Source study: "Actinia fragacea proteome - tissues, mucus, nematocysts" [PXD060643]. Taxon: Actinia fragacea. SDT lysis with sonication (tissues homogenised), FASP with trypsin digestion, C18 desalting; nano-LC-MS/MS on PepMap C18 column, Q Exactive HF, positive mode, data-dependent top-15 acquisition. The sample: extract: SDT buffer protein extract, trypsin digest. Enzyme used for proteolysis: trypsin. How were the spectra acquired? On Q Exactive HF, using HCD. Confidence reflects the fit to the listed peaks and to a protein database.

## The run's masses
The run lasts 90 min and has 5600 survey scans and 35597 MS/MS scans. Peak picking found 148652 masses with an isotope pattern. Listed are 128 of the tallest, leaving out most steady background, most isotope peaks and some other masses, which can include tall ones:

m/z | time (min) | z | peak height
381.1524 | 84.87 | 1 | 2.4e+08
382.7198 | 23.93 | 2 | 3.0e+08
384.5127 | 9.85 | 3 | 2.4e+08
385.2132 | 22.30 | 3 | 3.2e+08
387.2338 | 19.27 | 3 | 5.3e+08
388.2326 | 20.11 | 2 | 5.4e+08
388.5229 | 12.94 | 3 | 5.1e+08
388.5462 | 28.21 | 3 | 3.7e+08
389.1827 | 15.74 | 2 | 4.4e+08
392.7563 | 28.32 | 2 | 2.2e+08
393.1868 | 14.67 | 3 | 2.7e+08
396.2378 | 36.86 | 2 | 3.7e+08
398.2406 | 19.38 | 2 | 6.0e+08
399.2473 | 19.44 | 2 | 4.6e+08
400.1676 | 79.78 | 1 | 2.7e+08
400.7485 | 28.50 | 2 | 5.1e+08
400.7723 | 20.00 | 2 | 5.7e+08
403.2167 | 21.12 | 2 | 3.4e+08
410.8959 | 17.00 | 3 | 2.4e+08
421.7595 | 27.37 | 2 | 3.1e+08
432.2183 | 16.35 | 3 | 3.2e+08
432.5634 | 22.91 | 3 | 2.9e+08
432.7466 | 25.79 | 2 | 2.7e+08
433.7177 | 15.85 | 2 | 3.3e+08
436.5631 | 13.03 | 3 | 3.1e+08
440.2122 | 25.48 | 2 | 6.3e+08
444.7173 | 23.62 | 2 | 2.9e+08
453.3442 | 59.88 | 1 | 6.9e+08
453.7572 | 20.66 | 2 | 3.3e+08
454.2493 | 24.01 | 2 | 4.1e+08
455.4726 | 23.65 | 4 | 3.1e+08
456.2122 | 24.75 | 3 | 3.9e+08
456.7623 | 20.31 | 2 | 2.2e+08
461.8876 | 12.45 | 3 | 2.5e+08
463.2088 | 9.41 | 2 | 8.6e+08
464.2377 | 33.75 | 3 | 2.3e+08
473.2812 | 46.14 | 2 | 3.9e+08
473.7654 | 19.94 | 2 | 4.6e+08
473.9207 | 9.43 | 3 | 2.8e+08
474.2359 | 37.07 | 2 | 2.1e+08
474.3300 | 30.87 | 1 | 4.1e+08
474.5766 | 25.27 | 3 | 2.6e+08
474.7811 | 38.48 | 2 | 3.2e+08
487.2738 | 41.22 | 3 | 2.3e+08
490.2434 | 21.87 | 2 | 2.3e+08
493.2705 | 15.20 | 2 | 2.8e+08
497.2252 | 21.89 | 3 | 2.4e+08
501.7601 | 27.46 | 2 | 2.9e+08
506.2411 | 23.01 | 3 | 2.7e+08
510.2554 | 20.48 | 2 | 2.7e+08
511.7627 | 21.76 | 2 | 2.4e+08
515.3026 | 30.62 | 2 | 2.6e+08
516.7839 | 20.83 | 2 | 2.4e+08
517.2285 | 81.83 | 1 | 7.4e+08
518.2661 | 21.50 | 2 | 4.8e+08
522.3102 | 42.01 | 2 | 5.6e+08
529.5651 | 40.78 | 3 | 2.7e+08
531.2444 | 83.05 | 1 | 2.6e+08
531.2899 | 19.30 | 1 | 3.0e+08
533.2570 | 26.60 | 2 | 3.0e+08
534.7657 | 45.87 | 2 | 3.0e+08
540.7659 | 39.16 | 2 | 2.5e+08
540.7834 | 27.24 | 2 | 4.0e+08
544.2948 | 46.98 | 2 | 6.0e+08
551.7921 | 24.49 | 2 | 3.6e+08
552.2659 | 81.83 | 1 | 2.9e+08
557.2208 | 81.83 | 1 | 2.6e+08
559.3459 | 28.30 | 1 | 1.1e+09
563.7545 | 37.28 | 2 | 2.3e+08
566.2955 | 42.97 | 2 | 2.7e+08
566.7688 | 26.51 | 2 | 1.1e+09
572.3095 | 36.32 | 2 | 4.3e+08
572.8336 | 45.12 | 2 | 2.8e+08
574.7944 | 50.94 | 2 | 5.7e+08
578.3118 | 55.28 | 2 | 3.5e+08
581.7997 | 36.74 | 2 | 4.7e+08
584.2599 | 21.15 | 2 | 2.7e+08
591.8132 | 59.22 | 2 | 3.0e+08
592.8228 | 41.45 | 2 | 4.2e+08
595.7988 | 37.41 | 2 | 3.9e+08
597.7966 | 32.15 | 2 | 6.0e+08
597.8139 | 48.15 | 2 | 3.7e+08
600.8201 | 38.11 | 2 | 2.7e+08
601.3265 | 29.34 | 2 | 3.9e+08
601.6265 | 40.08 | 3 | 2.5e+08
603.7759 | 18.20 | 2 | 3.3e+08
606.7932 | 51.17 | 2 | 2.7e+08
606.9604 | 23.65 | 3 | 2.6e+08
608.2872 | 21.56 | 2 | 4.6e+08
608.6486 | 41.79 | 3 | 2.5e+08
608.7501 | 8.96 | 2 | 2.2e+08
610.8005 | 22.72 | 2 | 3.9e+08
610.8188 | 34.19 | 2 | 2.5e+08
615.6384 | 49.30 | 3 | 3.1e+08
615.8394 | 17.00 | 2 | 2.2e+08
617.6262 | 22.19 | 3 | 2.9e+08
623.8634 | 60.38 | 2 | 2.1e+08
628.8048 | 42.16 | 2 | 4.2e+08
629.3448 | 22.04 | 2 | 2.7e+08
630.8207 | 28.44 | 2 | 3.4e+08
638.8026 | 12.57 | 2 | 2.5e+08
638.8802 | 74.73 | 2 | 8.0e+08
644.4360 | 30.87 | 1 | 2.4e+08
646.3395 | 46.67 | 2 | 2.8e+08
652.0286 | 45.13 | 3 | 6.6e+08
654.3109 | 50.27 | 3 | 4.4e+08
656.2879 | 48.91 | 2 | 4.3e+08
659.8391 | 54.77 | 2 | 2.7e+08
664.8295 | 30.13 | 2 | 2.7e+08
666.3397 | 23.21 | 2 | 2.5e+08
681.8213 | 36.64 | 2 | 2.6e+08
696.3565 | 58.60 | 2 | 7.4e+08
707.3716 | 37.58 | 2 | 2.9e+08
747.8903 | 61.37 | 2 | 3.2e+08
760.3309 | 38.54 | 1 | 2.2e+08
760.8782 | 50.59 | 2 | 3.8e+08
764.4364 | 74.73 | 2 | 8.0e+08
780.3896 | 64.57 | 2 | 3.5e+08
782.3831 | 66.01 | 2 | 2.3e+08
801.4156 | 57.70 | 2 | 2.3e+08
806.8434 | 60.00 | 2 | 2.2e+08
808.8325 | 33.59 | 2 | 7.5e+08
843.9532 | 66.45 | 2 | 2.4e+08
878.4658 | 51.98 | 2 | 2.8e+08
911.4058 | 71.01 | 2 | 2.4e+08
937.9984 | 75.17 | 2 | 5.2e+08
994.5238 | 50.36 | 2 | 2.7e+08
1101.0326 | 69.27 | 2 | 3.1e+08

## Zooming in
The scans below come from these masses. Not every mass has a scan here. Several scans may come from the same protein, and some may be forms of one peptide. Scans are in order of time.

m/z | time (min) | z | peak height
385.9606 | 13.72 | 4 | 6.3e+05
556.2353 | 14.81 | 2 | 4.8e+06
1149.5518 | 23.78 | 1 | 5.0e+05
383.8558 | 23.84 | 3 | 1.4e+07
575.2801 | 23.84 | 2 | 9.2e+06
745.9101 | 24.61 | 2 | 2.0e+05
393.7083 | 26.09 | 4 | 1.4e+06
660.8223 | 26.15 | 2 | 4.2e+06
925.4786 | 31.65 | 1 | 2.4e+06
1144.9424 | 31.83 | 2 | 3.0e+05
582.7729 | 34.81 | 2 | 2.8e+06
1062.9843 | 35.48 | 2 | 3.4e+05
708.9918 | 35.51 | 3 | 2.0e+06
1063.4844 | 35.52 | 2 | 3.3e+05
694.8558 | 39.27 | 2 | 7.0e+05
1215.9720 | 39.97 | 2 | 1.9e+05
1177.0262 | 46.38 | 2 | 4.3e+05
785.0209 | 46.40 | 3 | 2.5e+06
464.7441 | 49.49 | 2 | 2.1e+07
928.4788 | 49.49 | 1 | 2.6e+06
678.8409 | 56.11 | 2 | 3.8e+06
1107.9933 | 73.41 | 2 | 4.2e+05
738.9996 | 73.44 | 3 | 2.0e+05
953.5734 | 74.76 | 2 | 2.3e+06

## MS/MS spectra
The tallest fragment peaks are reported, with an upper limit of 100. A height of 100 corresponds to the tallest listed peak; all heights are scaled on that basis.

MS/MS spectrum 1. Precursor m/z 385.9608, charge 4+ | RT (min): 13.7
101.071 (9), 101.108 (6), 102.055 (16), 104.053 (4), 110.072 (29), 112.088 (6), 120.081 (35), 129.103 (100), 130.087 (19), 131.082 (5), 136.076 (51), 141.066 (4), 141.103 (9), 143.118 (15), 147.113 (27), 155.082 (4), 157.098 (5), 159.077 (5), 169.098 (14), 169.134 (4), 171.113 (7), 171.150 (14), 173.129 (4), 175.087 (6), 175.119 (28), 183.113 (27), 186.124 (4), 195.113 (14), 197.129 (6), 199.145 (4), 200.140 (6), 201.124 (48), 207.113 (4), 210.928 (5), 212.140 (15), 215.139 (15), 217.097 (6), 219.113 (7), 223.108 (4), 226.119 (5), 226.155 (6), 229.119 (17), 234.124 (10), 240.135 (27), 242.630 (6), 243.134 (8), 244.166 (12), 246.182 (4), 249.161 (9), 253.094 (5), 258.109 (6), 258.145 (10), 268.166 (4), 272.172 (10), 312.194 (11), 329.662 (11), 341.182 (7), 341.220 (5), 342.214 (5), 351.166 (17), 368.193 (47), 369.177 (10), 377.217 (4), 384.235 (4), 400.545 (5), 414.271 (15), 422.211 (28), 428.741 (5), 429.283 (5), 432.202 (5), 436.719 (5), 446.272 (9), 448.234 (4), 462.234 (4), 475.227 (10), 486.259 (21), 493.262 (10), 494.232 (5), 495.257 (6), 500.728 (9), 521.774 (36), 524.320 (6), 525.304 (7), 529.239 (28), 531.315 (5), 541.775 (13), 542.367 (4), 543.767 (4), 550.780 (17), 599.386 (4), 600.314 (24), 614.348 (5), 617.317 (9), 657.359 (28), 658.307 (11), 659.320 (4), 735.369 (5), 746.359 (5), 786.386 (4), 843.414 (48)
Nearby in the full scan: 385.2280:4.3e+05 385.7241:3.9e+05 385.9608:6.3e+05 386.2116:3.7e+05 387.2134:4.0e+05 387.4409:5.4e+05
Identified fragments:
* 175.12 = y1
* 272.17 = y2
* 432.20 = y3
* 617.32 = y4
* 746.36 = y5
* 843.41 = y6
* 422.21 = y6²⁺
* 486.26 = y7²⁺
* 550.78 = y8²⁺
* 600.31 = y9²⁺
* 400.55 = y9³⁺
* 243.13 = b2
* 541.78 = y8-H2O²⁺
* 215.14 = a2
* 101.11 = immonium K
* 102.06 = immonium E
* 112.09 = immonium R-NH3
Possible sequences:
#1 IEVVEKPEK(+57.02)C(+57.02)PR (90%)

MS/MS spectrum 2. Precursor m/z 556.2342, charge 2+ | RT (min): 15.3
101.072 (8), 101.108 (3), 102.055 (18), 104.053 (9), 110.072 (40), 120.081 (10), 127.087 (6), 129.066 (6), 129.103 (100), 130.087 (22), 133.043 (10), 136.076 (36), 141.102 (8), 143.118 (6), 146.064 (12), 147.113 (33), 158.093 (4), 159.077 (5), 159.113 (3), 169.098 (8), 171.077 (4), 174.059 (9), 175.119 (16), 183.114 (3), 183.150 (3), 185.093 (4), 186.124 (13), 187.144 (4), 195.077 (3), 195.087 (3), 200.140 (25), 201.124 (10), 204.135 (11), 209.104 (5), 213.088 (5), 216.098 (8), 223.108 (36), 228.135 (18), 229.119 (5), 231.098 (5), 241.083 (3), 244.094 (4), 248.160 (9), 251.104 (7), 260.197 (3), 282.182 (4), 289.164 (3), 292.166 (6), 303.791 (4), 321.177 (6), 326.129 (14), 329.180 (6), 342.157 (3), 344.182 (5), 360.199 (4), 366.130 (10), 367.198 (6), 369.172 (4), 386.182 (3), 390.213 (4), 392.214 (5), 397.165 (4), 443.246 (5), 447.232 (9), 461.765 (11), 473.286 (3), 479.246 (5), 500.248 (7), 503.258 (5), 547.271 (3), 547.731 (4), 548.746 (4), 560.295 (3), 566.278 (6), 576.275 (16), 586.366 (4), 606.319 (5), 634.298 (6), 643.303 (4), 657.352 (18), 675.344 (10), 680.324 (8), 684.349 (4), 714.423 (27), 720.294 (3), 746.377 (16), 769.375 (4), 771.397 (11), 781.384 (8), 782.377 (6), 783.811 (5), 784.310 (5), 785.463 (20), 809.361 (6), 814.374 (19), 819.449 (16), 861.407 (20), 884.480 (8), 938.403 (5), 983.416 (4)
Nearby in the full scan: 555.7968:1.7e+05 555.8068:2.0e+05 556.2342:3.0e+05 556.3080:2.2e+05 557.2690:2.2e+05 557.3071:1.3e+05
Identified fragments:
* 147.11 = y1
* 321.18 = y3
* 392.21 = y4
* 479.25 = y5
* 566.28 = y6
* 680.32 = y7
* 809.36 = y8
* 938.40 = y9
* 174.06 = b1
* 129.10 = y1-H2O
* 130.09 = y1-NH3
* 146.06 = a1
* 101.11 = immonium K
* 102.06 = immonium E
* 104.05 = immonium M
Possible sequences:
#1 (+42.01)-MEENSSASSK (90%)
Looks chimeric with: MGHAGAIIAGGR (2+), giving y1 175.12, y3 289.16, b3 326.13, y4 360.20, b4 397.17, y5 473.29, y6 586.37, y8 714.42, y9 785.46

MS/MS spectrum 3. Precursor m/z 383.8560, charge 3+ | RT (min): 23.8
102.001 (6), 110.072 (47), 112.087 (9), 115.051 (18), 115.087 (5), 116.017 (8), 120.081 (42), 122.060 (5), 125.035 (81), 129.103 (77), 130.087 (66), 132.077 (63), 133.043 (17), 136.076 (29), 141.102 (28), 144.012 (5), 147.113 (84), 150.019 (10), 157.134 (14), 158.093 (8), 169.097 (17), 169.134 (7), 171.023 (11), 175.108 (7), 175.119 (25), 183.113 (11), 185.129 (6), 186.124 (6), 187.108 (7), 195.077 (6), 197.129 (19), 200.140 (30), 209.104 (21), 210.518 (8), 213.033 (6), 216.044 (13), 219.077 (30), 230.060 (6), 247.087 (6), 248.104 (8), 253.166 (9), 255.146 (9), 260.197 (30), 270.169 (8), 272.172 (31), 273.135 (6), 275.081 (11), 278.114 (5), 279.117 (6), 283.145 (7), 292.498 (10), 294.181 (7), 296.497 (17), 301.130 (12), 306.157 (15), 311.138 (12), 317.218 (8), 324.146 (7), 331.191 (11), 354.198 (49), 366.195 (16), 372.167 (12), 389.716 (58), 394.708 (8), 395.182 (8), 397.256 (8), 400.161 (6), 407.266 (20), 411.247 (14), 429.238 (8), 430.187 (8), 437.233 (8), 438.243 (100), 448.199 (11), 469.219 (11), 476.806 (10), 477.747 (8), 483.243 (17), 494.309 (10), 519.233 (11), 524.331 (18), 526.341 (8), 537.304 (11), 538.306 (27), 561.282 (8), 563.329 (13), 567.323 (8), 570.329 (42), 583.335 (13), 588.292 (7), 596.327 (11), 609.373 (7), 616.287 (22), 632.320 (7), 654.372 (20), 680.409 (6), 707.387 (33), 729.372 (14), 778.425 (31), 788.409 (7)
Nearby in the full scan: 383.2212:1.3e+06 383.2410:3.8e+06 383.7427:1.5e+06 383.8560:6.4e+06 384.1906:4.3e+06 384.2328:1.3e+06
Identified fragments:
* 147.11 = y1
* 260.20 = y2
* 407.27 = y3
* 570.33 = y4
* 707.39 = y5
* 354.20 = y5²⁺
* 778.43 = y6
* 389.72 = y6²⁺
* 438.24 = y7²⁺
* 292.50 = y7³⁺
* 275.08 = b2
* 129.10 = y1-H2O
* 130.09 = y1-NH3
* 247.09 = a2
* 306.16 = int. PAH
* 372.17 = int. AHY
* 448.20 = int. HYF
* 469.22 = int. PAHY
* 519.23 = int. AHYF
* 561.28 = int. HYFL
* 616.29 = int. PAHYF
* 729.37 = int. PAHYFL
* 110.07 = immonium H
* 120.08 = immonium F
* 133.04 = immonium C(cam)
* 136.08 = immonium Y
Possible sequences:
#1 NC(+57.02)PAHYFLK (99%)

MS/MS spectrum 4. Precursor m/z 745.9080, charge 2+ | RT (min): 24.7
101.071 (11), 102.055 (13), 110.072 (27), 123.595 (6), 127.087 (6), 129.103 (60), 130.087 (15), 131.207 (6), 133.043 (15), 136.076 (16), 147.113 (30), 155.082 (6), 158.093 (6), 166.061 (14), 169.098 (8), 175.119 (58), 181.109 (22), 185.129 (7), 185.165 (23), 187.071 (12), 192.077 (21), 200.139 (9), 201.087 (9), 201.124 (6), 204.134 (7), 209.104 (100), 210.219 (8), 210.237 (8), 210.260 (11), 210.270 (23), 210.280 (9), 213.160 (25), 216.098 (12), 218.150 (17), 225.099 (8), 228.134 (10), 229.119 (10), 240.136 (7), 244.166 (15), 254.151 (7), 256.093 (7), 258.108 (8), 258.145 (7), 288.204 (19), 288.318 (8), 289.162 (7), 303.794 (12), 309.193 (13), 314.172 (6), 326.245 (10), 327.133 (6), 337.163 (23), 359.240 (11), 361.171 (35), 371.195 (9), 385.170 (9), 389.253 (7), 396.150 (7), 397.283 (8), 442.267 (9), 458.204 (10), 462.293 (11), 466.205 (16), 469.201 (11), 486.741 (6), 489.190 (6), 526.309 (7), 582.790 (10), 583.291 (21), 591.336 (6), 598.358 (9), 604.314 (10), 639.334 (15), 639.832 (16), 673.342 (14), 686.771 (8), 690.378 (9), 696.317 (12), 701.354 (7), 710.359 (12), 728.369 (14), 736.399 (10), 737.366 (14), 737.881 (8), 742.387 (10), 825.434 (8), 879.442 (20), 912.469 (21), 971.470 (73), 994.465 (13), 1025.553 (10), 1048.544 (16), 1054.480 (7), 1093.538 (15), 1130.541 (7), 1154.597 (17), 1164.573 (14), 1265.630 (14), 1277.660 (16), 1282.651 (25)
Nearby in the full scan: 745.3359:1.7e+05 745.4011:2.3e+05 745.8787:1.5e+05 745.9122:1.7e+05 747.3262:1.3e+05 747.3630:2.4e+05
Identified fragments:
* 175.12 = y1
* 288.20 = y2
* 389.25 = y3
* 526.31 = y4
* 742.39 = y6
* 879.44 = y7
* 994.47 = y8
* 1093.54 = y9
* 1164.57 = y10
* 582.79 = y10²⁺
* 1277.66 = y11
* 639.33 = y11²⁺
* 213.16 = b2
* 326.25 = b3
* 397.28 = b4
* 158.09 = y1-NH3
* 185.17 = a2
* 736.40 = precursor-H2O²⁺
* 102.06 = immonium E
* 110.07 = immonium H
* 583.29 = y10²⁺ 13C
* 639.83 = y11²⁺ 13C
Possible sequences:
#1 VLLAVDHSEHTLR isolated at M+1 (90%)

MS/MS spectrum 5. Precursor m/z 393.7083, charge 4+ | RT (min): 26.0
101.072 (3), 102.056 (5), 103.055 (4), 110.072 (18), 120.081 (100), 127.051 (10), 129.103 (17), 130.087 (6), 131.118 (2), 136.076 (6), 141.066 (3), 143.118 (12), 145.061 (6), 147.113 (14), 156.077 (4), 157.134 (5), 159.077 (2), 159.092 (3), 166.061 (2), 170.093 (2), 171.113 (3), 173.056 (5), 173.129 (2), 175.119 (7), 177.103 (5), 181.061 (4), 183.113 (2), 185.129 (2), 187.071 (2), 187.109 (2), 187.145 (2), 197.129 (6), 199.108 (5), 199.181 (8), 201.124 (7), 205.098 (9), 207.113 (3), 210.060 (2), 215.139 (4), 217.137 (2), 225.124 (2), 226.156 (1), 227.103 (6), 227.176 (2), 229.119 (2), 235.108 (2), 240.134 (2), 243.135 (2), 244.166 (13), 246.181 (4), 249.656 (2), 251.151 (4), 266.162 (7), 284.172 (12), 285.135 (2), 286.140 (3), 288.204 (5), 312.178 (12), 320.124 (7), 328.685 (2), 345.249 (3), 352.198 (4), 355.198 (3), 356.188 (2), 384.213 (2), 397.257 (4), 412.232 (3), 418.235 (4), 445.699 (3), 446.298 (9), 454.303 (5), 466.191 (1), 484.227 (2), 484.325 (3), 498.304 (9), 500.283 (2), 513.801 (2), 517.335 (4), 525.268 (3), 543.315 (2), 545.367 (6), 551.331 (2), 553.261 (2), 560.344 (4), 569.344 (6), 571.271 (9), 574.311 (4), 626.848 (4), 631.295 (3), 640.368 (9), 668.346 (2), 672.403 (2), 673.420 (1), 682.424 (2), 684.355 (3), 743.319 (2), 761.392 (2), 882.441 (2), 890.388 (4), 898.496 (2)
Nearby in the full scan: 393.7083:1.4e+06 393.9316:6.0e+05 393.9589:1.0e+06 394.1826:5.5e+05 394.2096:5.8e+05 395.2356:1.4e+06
Identified fragments:
* 147.11 = y1
* 284.17 = y2
* 397.26 = y3
* 498.30 = y4
* 249.66 = y4²⁺
* 569.34 = y5
* 682.42 = y6
* 898.50 = y8
* 513.80 = y9²⁺
* 626.85 = y11²⁺
* 418.24 = y11³⁺
* 684.36 = y12²⁺
* 205.10 = b2
* 320.12 = b3
* 890.39 = b8
* 445.70 = b8²⁺
* 129.10 = y1-H2O
* 130.09 = y1-NH3
* 266.16 = y2-H2O
* 551.33 = y5-H2O
* 177.10 = a2
* 145.06 = int. GD-CO
* 157.13 = int. LA-CO
* 173.06 = int. GD
* 185.13 = int. LA
* 187.15 = int. TI-CO
* 197.13 = int. TI-H2O
* 199.11 = int. PE-CO
* 201.12 = int. DL-CO
* 215.14 = int. TI
* 227.10 = int. PE
* 229.12 = int. DL
* 251.15 = int. IH
* 352.20 = int. TIH
* 355.20 = int. PEK
* 571.27 = int. PEKTD
* 102.06 = immonium E
* 110.07 = immonium H
* 120.08 = immonium F
Possible sequences:
#1 FGDPEKTDLATIHK (99%)

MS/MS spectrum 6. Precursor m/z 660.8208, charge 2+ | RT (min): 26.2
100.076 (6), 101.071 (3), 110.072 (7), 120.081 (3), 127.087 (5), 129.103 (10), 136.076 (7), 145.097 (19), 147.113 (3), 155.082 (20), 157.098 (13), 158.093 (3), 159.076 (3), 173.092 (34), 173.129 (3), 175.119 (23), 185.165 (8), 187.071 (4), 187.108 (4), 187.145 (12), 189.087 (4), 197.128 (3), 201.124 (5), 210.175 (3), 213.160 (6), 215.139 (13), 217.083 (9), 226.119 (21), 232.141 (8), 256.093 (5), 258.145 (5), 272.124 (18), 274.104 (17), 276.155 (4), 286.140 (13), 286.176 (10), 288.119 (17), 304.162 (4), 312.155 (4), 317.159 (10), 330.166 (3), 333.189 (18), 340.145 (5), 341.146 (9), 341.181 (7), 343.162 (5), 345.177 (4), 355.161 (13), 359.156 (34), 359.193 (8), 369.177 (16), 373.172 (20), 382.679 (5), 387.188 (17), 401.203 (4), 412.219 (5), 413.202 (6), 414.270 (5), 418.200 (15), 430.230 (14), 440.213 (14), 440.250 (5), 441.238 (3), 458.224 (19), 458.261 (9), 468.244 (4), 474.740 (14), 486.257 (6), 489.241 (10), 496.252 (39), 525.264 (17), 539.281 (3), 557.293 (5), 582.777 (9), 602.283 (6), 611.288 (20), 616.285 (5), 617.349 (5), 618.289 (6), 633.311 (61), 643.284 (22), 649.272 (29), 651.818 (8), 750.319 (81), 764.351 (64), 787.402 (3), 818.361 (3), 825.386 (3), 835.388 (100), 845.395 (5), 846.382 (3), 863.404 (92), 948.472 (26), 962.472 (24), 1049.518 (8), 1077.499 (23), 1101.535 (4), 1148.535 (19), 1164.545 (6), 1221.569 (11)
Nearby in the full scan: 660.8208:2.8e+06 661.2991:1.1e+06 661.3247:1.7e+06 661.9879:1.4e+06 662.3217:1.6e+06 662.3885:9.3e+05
Identified fragments:
* 175.12 = y1
* 232.14 = y2
* 333.19 = y3
* 496.25 = y4
* 633.31 = y5
* 764.35 = y6
* 382.68 = y6²⁺
* 835.39 = y7
* 418.20 = y7²⁺
* 948.47 = y8
* 474.74 = y8²⁺
* 1049.52 = y9
* 525.26 = y9²⁺
* 1164.55 = y10
* 582.78 = y10²⁺
* 1221.57 = y11
* 611.29 = y11²⁺
* 157.10 = b2
* 272.12 = b3
* 373.17 = b4
* 486.26 = b5
* 557.29 = b6
* 825.39 = b8
* 413.20 = b8²⁺
* 158.09 = y1-NH3
* 616.29 = y5-NH3
* 818.36 = y7-NH3
* 602.28 = y11-H2O²⁺
* 355.16 = b4-H2O
* 468.24 = b5-H2O
* 539.28 = b6-H2O
* 129.10 = a2
* 345.18 = a4
* 458.26 = a5
* 651.82 = precursor-H2O²⁺
* 159.08 = int. TG
* 187.15 = int. TL-CO
* 189.09 = int. DT-CO
* 197.13 = int. TL-H2O
* 215.14 = int. TL
* 217.08 = int. DT
* 256.09 = int. GDT-H2O
* 274.10 = int. GDT
* 286.18 = int. TLA
* 312.16 = int. DTL-H2O
* 330.17 = int. DTL
* 340.15 = int. AMH
* 387.19 = int. GDTL
* 401.20 = int. DTLA
* 110.07 = immonium H
* 136.08 = immonium Y
Possible sequences:
#1 VGDTLAMHYTGR (99%)

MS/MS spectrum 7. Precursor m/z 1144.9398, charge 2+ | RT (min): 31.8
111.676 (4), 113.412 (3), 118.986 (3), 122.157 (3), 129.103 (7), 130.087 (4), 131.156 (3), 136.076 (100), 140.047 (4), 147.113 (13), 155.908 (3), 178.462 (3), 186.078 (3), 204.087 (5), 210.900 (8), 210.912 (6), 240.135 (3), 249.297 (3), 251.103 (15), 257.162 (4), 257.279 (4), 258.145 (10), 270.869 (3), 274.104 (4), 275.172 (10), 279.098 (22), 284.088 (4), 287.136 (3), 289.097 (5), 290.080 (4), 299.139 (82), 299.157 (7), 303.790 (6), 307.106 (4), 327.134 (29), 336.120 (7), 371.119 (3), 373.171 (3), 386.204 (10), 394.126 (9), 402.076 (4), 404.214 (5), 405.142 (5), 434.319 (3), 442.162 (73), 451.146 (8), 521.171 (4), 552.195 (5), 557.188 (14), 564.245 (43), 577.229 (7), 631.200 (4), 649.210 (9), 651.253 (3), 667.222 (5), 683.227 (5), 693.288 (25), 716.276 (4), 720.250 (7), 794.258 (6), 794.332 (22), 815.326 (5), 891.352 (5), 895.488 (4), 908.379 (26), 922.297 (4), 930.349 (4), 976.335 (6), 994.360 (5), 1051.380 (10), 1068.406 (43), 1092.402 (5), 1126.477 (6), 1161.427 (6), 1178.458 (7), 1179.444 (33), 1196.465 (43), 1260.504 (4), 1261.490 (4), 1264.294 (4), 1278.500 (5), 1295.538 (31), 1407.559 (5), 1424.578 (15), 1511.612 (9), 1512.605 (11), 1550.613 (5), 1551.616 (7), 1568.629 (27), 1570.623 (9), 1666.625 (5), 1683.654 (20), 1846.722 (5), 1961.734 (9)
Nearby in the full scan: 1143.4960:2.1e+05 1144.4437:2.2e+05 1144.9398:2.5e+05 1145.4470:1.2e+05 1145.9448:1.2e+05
Identified fragments:
* 147.11 = y1
* 275.17 = y2
* 404.21 = y3
* 564.25 = y4
* 693.29 = y5
* 794.33 = y6
* 908.38 = y7
* 1068.41 = y8
* 1196.47 = y9
* 1295.54 = y10
* 1424.58 = y11
* 1511.61 = y12
* 1568.63 = y13
* 1683.65 = y14
* 1846.72 = y15
* 1961.73 = y16
* 327.13 = b2
* 442.16 = b3
* 720.25 = b5
* 129.10 = y1-H2O
* 130.09 = y1-NH3
* 257.16 = y2-H2O
* 258.15 = y2-NH3
* 386.20 = y3-H2O
* 891.35 = y7-NH3
* 1051.38 = y8-NH3
* 1178.46 = y9-H2O
* 1179.44 = y9-NH3
* 1278.50 = y10-NH3
* 1407.56 = y11-NH3
* 1550.61 = y13-H2O
* 1551.62 = y13-NH3
* 1666.63 = y14-NH3
* 299.14 = a2
* 251.10 = int. YD-CO
* 274.10 = int. GSE
* 279.10 = int. YD
* 289.10 = int. QC(+57.02)
* 290.08 = int. EC(+57.02)
* 336.12 = int. YDG
* 373.17 = int. GSEV
* 394.13 = int. DYD
* 451.15 = int. DYDG
* 557.19 = int. YDYD
* 136.08 = immonium Y
* 1512.61 = y12 13C
Possible sequences:
#1 YYDYDGSEVQC(+57.02)NTEC(+57.02)EQK isolated at M+1 (99%)

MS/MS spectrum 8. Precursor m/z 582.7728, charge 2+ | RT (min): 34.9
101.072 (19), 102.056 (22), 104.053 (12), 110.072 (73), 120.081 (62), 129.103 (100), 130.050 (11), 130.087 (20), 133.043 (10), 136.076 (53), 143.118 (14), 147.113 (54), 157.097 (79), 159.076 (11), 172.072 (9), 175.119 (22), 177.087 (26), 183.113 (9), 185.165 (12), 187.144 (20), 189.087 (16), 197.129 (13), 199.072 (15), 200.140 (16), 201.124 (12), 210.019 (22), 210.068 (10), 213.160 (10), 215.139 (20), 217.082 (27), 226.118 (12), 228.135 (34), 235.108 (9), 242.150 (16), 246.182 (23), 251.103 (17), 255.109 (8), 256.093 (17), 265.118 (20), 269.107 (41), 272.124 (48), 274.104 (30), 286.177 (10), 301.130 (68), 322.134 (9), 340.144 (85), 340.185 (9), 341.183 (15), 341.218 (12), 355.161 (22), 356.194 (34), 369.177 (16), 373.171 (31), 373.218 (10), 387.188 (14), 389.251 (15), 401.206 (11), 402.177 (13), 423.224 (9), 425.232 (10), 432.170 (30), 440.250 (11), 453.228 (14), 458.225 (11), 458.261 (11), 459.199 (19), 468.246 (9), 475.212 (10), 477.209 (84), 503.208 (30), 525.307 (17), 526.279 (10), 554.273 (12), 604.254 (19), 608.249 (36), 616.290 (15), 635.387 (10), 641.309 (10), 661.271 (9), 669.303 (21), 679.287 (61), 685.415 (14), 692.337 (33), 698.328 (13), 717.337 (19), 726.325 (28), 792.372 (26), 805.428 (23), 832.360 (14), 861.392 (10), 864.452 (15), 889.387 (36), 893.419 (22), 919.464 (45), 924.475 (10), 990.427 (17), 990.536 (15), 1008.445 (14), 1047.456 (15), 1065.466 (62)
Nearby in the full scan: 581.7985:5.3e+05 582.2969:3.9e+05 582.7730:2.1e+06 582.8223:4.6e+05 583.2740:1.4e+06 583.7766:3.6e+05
Relative to scan 6, the neutral mass is about 156.10 Da lighter. The peaks in common include that scan's b2, b3 and b4. Moved by the same mass: scan 6's y3 to 177.09 (y2 here), y5 to 477.21 (y4 here), y6 to 608.25 (y5 here), y7 to 679.29 (y6 here), y8 to 792.37 (y7 here).
Identified fragments:
* 177.09 = y2
* 477.21 = y4
* 608.25 = y5
* 679.29 = y6
* 792.37 = y7
* 893.42 = y8
* 1008.45 = y9
* 1065.47 = y10
* 157.10 = b2
* 272.12 = b3
* 373.17 = b4
* 159.08 = y2-H2O
* 459.20 = y4-H2O
* 661.27 = y6-H2O
* 990.43 = y9-H2O
* 1047.46 = y10-H2O
* 355.16 = b4-H2O
* 468.25 = b5-H2O
* 129.10 = a2
* 256.09 = int. GDT-H2O
* 274.10 = int. GDT
* 286.18 = int. TLA
* 340.14 = int. AMH
* 387.19 = int. GDTL
* 401.21 = int. DTLA
* 402.18 = int. HYT
* 432.17 = int. MHY
* 453.23 = int. LAMH
* 503.21 = int. AMHY
* 104.05 = immonium M
* 110.07 = immonium H
* 136.08 = immonium Y
Possible sequences:
#1 VGDTLAMHYTG (99%)

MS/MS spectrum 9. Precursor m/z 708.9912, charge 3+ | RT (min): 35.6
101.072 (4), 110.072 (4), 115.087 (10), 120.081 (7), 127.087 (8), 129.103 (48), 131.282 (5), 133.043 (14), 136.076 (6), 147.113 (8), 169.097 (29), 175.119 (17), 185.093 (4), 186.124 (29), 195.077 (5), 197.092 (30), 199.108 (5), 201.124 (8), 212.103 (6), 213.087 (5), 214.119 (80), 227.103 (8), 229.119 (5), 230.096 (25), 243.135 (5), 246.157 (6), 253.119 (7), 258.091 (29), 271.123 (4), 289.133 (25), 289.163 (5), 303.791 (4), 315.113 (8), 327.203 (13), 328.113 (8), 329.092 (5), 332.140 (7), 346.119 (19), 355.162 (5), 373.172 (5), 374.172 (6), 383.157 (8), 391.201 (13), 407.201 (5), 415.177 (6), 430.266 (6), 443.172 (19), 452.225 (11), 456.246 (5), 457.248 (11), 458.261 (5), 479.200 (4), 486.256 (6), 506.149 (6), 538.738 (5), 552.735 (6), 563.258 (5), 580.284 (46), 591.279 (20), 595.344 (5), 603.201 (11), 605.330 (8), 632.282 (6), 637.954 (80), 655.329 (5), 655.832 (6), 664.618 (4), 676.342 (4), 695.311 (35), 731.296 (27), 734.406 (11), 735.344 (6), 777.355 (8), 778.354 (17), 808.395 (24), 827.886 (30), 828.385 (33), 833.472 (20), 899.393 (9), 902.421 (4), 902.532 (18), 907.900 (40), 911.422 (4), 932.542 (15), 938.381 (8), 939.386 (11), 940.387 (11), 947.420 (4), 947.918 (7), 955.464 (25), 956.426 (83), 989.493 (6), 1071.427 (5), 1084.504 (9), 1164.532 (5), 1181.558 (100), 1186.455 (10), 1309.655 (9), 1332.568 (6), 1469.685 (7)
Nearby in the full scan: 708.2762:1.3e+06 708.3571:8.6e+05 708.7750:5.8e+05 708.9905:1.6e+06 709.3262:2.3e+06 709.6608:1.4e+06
Identified fragments:
* 175.12 = y1
* 289.16 = y2
* 452.23 = y3
* 580.28 = y4
* 695.31 = y5
* 808.40 = y6
* 955.46 = y7
* 1084.50 = y8
* 1181.56 = y9
* 591.28 = y9²⁺
* 1309.66 = y10
* 655.33 = y10²⁺
* 1469.69 = y11
* 735.34 = y11²⁺
* 827.89 = y13²⁺
* 907.90 = y14²⁺
* 956.43 = y15²⁺
* 637.95 = y15³⁺
* 214.12 = b2
* 563.26 = y4-NH3
* 1164.53 = y9-NH3
* 899.39 = y14-NH3²⁺
* 947.42 = y15-H2O²⁺
* 947.92 = y15-NH3²⁺
* 197.09 = b2-NH3
* 186.12 = a2
* 199.11 = int. PE-CO
* 201.12 = int. LD-CO
* 212.10 = int. NP
* 227.10 = int. PE
* 229.12 = int. LD
* 230.10 = int. PC(+57.02)-CO
* 258.09 = int. PC(+57.02)
* 289.13 = int. C(+57.02)K
* 315.11 = int. PC(+57.02)G
* 346.12 = int. C(+57.02)GQ
* 374.17 = int. PEF
* 443.17 = int. PC(+57.02)GQ
* 506.15 = int. C(+57.02)GQC(+57.02)
* 603.20 = int. PC(+57.02)GQC(+57.02)
* 731.30 = int. PC(+57.02)GQC(+57.02)K
* 101.07 = immonium Q
* 120.08 = immonium F
* 133.04 = immonium C(cam)
* 136.08 = immonium Y
* 655.83 = y10²⁺ 13C
* 828.39 = y13²⁺ 13C
Possible sequences:
#1 VNPC(+57.02)GQC(+57.02)KPEFLDQYNR (99%)

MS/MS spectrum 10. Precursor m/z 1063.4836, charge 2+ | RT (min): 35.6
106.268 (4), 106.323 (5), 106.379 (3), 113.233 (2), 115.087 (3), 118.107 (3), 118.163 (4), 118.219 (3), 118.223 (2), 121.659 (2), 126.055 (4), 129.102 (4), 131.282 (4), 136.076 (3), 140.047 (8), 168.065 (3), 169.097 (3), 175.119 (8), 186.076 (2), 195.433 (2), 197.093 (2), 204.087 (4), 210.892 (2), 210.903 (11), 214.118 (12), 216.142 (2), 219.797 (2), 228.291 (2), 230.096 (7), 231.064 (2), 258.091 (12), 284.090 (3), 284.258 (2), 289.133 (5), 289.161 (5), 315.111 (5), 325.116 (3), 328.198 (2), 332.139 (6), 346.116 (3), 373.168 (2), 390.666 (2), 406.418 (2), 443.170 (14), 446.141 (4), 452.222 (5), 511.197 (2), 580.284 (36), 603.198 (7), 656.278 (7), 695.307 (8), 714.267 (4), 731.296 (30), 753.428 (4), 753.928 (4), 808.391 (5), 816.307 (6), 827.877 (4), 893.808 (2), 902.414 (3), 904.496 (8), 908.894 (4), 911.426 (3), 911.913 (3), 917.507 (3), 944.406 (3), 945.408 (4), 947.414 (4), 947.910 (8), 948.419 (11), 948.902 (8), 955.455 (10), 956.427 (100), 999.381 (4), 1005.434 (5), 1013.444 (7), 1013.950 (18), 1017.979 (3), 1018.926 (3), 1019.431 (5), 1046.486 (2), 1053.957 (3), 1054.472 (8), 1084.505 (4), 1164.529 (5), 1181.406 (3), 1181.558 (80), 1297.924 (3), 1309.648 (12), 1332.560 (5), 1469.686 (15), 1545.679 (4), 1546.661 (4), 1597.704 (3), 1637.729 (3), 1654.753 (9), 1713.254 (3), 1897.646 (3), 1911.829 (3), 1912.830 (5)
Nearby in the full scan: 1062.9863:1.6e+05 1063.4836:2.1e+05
Identified fragments:
* 175.12 = y1
* 289.16 = y2
* 452.22 = y3
* 580.28 = y4
* 695.31 = y5
* 808.39 = y6
* 955.46 = y7
* 1084.51 = y8
* 1181.56 = y9
* 1309.65 = y10
* 1469.69 = y11
* 1654.75 = y13
* 827.88 = y13²⁺
* 1911.83 = y15
* 956.43 = y15²⁺
* 1013.44 = y16²⁺
* 214.12 = b2
* 656.28 = b6
* 816.31 = b7
* 944.41 = b8
* 1545.68 = b13
* 1164.53 = y9-NH3
* 1637.73 = y13-NH3
* 947.41 = y15-H2O²⁺
* 947.91 = y15-NH3²⁺
* 197.09 = b2-NH3
* 511.20 = b5-NH3
* 1053.96 = precursor-H2O²⁺
* 1054.47 = precursor-NH3²⁺
* 230.10 = int. PC(+57.02)-CO
* 258.09 = int. PC(+57.02)
* 289.13 = int. C(+57.02)K
* 315.11 = int. PC(+57.02)G
* 346.12 = int. C(+57.02)GQ
* 443.17 = int. PC(+57.02)GQ
* 603.20 = int. PC(+57.02)GQC(+57.02)
* 731.30 = int. PC(+57.02)GQC(+57.02)K
* 136.08 = immonium Y
* 945.41 = b8 13C
* 948.42 = y15-NH3²⁺ 13C
* 1013.95 = y16²⁺ 13C
* 1912.83 = y15 13C
Possible sequences:
#1 VNPC(+57.02)GQC(+57.02)KPEFLDQYNR isolated at M+1 (99%)

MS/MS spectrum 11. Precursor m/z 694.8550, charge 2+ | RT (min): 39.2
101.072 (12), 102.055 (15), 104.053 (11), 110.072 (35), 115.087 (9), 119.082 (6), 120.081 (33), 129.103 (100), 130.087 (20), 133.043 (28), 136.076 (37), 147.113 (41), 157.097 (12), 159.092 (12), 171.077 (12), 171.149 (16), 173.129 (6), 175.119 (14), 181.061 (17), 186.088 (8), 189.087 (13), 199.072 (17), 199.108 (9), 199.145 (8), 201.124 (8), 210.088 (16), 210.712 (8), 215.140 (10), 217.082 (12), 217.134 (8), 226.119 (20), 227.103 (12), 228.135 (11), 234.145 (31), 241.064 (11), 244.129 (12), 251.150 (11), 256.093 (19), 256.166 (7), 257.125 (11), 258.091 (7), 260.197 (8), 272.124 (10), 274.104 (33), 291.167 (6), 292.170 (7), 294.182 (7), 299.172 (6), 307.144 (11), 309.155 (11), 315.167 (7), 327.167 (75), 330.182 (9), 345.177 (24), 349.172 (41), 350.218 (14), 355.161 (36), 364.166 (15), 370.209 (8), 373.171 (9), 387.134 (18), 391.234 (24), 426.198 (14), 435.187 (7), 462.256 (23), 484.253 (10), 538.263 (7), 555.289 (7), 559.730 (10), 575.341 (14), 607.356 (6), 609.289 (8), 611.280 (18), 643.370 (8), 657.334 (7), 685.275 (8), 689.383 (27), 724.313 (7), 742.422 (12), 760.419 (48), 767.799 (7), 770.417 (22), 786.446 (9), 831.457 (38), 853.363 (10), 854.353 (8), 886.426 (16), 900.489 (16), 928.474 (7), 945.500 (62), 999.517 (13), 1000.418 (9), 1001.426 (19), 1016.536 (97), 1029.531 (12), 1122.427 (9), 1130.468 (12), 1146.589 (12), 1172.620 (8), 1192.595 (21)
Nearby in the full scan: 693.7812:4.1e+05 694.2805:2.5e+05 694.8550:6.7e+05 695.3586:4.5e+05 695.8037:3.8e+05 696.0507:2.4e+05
Identified fragments:
* 147.11 = y1
* 234.15 = y2
* 349.17 = y3
* 462.26 = y4
* 575.34 = y5
* 689.38 = y6
* 760.42 = y7
* 831.46 = y8
* 945.50 = y9
* 1016.54 = y10
* 1172.62 = y12
* 217.08 = b2
* 274.10 = b3
* 373.17 = b4
* 129.10 = y1-H2O
* 130.09 = y1-NH3
* 928.47 = y9-NH3
* 999.52 = y10-NH3
* 199.07 = b2-H2O
* 256.09 = b3-H2O
* 355.16 = b4-H2O
* 426.20 = b5-H2O
* 611.28 = b7-H2O
* 102.06 = a1
* 189.09 = a2
* 345.18 = a4
* 226.12 = int. SGV-H2O
* 228.14 = int. GVA
* 244.13 = int. SGV
* 257.13 = int. ANA
* 299.17 = int. ANL
* 315.17 = int. SGVA
* 370.21 = int. AANL
Possible sequences:
#1 ESGVANAANLIDSK (99%)

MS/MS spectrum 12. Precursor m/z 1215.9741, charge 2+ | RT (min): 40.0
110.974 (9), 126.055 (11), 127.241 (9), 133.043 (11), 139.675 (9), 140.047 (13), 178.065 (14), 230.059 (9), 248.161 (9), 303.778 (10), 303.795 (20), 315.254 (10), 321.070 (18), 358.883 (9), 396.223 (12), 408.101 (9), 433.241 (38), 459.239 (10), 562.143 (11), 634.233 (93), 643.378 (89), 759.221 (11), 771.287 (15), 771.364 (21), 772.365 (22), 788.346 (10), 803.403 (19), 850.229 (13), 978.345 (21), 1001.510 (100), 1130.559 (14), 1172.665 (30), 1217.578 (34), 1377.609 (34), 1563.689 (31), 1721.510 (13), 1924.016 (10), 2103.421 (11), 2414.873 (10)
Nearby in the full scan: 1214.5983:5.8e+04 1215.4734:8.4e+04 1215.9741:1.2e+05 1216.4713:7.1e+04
Identified fragments:
* 248.16 = y2
* 433.24 = y4
* 643.38 = y6
* 803.40 = y7
* 1001.51 = y9
* 1130.56 = y10
* 1217.58 = y11
* 1377.61 = y12
* 1563.69 = y13
* 321.07 = b2
* 408.10 = b3
* 562.14 = b5-NH3
* 850.23 = b8-NH3
* 133.04 = a1
* 396.22 = int. PLGQ
Possible sequences:
#1 C(+57.02)C(+57.02)SNGC(+57.02)GAWC(+57.02)SEPTC(+57.02)PLGQTK isolated at M+1 (70%)
#2 C(+57.02)C(+57.02)SN(+0.98)GC(+57.02)GAWC(+57.02)SEPTC(+57.02)PLGQTK (25%)
Deamidation and a 13C precursor both add about 1 Da.

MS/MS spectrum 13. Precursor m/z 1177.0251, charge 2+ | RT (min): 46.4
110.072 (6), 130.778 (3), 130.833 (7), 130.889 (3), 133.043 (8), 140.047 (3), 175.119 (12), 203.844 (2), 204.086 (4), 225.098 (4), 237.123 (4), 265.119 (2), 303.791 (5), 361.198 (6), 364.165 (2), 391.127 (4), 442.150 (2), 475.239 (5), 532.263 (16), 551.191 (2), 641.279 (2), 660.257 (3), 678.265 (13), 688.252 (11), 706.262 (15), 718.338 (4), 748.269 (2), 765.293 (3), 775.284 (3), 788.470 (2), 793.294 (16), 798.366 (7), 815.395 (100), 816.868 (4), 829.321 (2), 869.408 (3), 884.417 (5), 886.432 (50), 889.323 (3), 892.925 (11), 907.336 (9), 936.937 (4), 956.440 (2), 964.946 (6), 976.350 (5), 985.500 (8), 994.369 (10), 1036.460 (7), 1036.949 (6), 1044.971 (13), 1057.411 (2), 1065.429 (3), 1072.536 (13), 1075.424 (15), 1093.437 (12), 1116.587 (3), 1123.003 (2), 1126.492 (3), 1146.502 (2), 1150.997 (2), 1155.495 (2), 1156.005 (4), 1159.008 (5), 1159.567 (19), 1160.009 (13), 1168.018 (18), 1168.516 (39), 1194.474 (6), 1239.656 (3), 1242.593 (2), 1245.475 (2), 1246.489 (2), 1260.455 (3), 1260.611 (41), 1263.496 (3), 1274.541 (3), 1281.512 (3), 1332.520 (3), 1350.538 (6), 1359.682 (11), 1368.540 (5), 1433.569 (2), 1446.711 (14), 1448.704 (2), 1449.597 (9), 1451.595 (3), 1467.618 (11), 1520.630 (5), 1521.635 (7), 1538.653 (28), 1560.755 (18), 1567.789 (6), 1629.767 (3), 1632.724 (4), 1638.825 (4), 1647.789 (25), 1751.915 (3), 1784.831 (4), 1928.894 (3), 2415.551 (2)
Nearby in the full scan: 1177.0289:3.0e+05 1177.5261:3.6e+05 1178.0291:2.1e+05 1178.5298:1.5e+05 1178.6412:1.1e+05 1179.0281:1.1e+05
Identified fragments:
* 175.12 = y1
* 361.20 = y2
* 475.24 = y3
* 532.26 = y4
* 718.34 = y5
* 815.40 = y6
* 886.43 = y7
* 985.50 = y8
* 1072.54 = y9
* 1159.57 = y10
* 1260.61 = y11
* 1359.68 = y12
* 1446.71 = y13
* 1560.76 = y14
* 1647.79 = y15
* 1784.83 = y16
* 892.93 = y16²⁺
* 1928.89 = y18
* 964.95 = y18²⁺
* 1044.97 = y19²⁺
* 1126.49 = y20²⁺
* 265.12 = b2
* 706.26 = b6
* 793.29 = b7
* 907.34 = b8
* 994.37 = b9
* 1093.44 = b10
* 1194.47 = b11
* 1281.51 = b12
* 1368.54 = b13
* 1467.62 = b14
* 1538.65 = b15
* 798.37 = y6-NH3
* 869.41 = y7-NH3
* 1242.59 = y11-H2O
* 1629.77 = y15-H2O
* 884.42 = y16-NH3²⁺
* 956.44 = y18-NH3²⁺
* 1036.46 = y19-NH3²⁺
* 551.19 = b5-H2O
* 688.25 = b6-H2O
* 775.28 = b7-H2O
* 889.32 = b8-H2O
* 976.35 = b9-H2O
* 1075.42 = b10-H2O
* 1263.50 = b12-H2O
* 1350.54 = b13-H2O
* 1449.60 = b14-H2O
* 1520.63 = b15-H2O
* 1521.64 = b15-NH3
* 237.12 = a2
* 678.27 = a6
* 765.29 = a7
* 1168.02 = precursor-H2O²⁺
* 1168.52 = precursor-NH3²⁺
* 225.10 = int. SH
* 442.15 = int. C(+57.02)GSH
* 641.28 = int. PWGNW
* 110.07 = immonium H
* 133.04 = immonium C(cam)
Possible sequences:
#1 TYC(+57.02)GSHSNSVTSSVAPWGNWR (99%)

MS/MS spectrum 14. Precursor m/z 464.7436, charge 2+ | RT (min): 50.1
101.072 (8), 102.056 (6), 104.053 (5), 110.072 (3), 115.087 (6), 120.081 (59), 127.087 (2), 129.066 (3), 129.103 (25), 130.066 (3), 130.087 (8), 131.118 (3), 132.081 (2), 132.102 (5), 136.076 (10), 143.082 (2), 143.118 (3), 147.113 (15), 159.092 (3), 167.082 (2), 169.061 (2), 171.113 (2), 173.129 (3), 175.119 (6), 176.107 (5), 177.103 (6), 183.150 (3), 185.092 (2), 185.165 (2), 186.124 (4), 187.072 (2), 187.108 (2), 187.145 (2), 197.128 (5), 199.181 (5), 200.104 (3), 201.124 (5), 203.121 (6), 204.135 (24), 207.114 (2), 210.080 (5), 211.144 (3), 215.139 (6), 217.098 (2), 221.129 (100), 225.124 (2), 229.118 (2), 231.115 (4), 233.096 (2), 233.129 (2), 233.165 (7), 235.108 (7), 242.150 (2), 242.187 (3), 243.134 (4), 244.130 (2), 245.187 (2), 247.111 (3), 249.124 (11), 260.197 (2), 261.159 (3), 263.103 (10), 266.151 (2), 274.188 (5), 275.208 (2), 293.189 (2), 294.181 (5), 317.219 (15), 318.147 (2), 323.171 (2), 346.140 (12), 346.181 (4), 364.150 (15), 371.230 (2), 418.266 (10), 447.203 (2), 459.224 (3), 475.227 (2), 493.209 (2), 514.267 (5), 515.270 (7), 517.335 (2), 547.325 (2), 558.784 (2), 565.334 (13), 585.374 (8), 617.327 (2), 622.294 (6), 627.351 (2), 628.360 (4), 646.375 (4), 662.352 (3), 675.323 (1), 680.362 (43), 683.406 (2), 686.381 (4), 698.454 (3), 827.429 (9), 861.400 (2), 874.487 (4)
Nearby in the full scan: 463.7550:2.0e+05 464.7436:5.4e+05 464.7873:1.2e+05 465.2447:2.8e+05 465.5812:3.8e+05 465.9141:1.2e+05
Identified fragments:
* 147.11 = y1
* 204.14 = y2
* 317.22 = y3
* 418.27 = y4
* 565.33 = y5
* 680.36 = y6
* 827.43 = y7
* 249.12 = b2
* 364.15 = b3
* 129.10 = y1-H2O
* 130.09 = y1-NH3
* 186.12 = y2-H2O
* 187.11 = y2-NH3
* 201.12 = y4-NH3²⁺
* 547.33 = y5-H2O
* 662.35 = y6-H2O
* 231.12 = b2-H2O
* 346.14 = b3-H2O
* 493.21 = b4-H2O
* 221.13 = a2
* 143.12 = int. LG-CO
* 171.11 = int. LG
* 187.15 = int. TL-CO
* 197.13 = int. TL-H2O
* 215.14 = int. TL
* 235.11 = int. FD-CO
* 263.10 = int. FD
* 120.08 = immonium F
Possible sequences:
#1 TFDFTLGK (99%)

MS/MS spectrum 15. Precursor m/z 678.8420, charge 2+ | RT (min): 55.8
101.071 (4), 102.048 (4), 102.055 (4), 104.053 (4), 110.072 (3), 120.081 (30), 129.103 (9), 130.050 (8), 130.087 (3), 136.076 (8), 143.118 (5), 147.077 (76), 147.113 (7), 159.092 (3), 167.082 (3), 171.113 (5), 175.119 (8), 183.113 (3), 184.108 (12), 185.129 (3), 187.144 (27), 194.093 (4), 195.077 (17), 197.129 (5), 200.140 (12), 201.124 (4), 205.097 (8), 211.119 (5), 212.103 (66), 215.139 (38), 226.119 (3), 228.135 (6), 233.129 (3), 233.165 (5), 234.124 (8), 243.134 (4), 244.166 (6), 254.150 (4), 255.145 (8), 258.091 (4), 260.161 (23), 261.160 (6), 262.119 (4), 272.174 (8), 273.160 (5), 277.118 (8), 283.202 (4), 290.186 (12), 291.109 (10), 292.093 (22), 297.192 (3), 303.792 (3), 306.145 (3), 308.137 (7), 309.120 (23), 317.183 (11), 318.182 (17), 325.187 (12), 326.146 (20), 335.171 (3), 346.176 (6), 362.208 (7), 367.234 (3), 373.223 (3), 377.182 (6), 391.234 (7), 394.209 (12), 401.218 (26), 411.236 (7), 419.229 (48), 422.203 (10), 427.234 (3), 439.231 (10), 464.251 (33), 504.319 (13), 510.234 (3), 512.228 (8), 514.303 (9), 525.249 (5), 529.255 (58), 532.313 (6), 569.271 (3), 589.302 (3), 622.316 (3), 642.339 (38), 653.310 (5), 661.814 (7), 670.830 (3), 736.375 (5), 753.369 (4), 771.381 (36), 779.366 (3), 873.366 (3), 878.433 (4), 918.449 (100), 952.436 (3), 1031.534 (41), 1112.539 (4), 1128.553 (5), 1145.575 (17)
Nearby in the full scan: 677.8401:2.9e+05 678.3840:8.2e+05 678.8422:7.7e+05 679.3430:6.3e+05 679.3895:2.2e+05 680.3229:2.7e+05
Identified fragments: no ion series assigned
Possible sequences: no confident match

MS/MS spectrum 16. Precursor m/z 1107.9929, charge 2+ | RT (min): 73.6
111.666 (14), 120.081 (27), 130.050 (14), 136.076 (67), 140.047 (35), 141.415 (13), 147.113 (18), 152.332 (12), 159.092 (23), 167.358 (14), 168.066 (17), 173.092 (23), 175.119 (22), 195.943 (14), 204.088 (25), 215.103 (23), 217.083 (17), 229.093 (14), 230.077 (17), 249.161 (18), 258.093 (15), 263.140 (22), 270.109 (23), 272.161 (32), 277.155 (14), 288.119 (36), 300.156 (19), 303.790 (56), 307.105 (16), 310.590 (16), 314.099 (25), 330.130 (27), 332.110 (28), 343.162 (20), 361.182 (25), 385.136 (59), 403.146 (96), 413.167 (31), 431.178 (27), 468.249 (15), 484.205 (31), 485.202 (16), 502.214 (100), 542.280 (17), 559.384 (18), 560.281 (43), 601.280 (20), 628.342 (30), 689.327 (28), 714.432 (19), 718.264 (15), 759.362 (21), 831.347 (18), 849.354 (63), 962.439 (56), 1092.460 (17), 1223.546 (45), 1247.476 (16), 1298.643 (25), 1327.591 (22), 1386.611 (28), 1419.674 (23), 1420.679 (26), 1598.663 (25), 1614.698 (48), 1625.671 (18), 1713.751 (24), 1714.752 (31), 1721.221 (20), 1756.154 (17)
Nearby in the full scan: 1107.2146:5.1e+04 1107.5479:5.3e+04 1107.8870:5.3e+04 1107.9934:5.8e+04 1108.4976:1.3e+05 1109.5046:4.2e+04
Identified fragments:
* 560.28 = y5
* 689.33 = y6
* 849.35 = y7
* 962.44 = y8
* 1223.55 = y10
* 1386.61 = y11
* 1614.70 = y13
* 1713.75 = y14
* 215.10 = b2
* 330.13 = b3
* 431.18 = b4
* 502.21 = b5
* 601.28 = b6
* 831.35 = y7-H2O
* 413.17 = b4-H2O
* 484.21 = b5-H2O
* 270.11 = int. DTA-H2O
* 272.16 = int. TAV
* 288.12 = int. DTA
* 314.10 = int. DDT-H2O
* 332.11 = int. DDT
* 403.15 = int. DDTA
* 120.08 = immonium F
* 136.08 = immonium Y
* 1714.75 = y14 13C
Possible sequences:
#1 VDDTAVNNYNFLC(+57.02)EHSGFI (99%)

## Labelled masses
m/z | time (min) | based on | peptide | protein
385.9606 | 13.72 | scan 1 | IEVVEKPEK(+57.02)C(+57.02)PR | peptidylprolyl isomerase (A0A6P8HPY9)
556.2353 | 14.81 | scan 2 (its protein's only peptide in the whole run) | (+42.01)-MEENSSASSK | RNA-binding protein Musashi homolog 2-like (A0A6P8JAN2) (rests on one peptide)
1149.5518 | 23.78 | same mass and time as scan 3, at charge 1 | NC(+57.02)PAHYFLK | Vitelline membrane outer layer protein 1 homolog (A0A6P8HLZ2)
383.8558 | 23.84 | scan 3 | NC(+57.02)PAHYFLK | Vitelline membrane outer layer protein 1 homolog (A0A6P8HLZ2)
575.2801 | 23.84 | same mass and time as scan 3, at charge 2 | NC(+57.02)PAHYFLK | Vitelline membrane outer layer protein 1 homolog (A0A6P8HLZ2)
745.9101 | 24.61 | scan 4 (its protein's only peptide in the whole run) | VLLAVDHSEHTLR isolated at M+1 | Uncharacterized protein LOC116289832 isoform X1 (A0A6P8HAJ2) (rests on one peptide)
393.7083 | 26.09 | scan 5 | FGDPEKTDLATIHK | Uncharacterized protein LOC116303982 (A0A6P8IRA4)
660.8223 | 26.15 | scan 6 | VGDTLAMHYTGR | peptidylprolyl isomerase (A0A6P8HPY9)
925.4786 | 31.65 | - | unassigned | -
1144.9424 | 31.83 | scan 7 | YYDYDGSEVQC(+57.02)NTEC(+57.02)EQK isolated at M+1 | Uncharacterized protein LOC116299336 (A0A6P8I9C2)
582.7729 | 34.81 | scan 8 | VGDTLAMHYTG | peptidylprolyl isomerase (A0A6P8HPY9)
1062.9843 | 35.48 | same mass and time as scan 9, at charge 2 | VNPC(+57.02)GQC(+57.02)KPEFLDQYNR | Uncharacterized protein LOC116299336 (A0A6P8I9C2)
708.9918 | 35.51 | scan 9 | VNPC(+57.02)GQC(+57.02)KPEFLDQYNR | Uncharacterized protein LOC116299336 (A0A6P8I9C2)
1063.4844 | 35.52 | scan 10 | VNPC(+57.02)GQC(+57.02)KPEFLDQYNR isolated at M+1 | Uncharacterized protein LOC116299336 (A0A6P8I9C2)
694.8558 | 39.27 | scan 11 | ESGVANAANLIDSK | Uncharacterized protein LOC116303982 (A0A6P8IRA4)
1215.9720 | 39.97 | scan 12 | C(+57.02)C(+57.02)SNGC(+57.02)GAWC(+57.02)SEPTC(+57.02)PLGQTK isolated at M+1 (uncertain) | Uncharacterized protein LOC116299336 (A0A6P8I9C2)
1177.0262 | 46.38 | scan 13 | TYC(+57.02)GSHSNSVTSSVAPWGNWR | Vitelline membrane outer layer protein 1 homolog (A0A6P8HLZ2)
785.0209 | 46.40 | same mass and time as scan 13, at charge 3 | TYC(+57.02)GSHSNSVTSSVAPWGNWR | Vitelline membrane outer layer protein 1 homolog (A0A6P8HLZ2)
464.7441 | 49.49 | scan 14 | TFDFTLGK | peptidylprolyl isomerase (A0A6P8HPY9)
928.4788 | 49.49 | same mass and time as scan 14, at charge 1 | TFDFTLGK | peptidylprolyl isomerase (A0A6P8HPY9)
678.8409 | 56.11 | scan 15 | unassigned | -
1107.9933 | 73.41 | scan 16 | VDDTAVNNYNFLC(+57.02)EHSGFI | Vitelline membrane outer layer protein 1 homolog (A0A6P8HLZ2)
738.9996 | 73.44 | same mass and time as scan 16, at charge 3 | VDDTAVNNYNFLC(+57.02)EHSGFI | Vitelline membrane outer layer protein 1 homolog (A0A6P8HLZ2)
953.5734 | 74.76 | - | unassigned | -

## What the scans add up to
- Scans 1, 6, 8 and 14: 4 peptides of peptidylprolyl isomerase (LOC116294251, A0A6P8HPY9, Actinia tenebrosa). These scans cover residues 28-39, 43-54 and 70-77 of its 208 residues.
- Scans 3, 13 and 16: 3 peptides of Vitelline membrane outer layer protein 1 homolog (LOC116292777, A0A6P8HLZ2, Actinia tenebrosa). These scans cover residues 40-60, 64-72 and 85-103 of its 170 residues.
- Scans 5 and 11: 2 peptides of Uncharacterized protein LOC116303982 (LOC116303982, A0A6P8IRA4, Actinia tenebrosa). These scans cover residues 85-98 and 103-116 of its 193 residues.
- Scans 7, 9, 10 and 12: 3 peptides of Uncharacterized protein LOC116299336 (LOC116299336, A0A6P8I9C2, Actinia tenebrosa). These scans cover residues 60-80, 290-306 and 1059-1076 of its 1321 residues.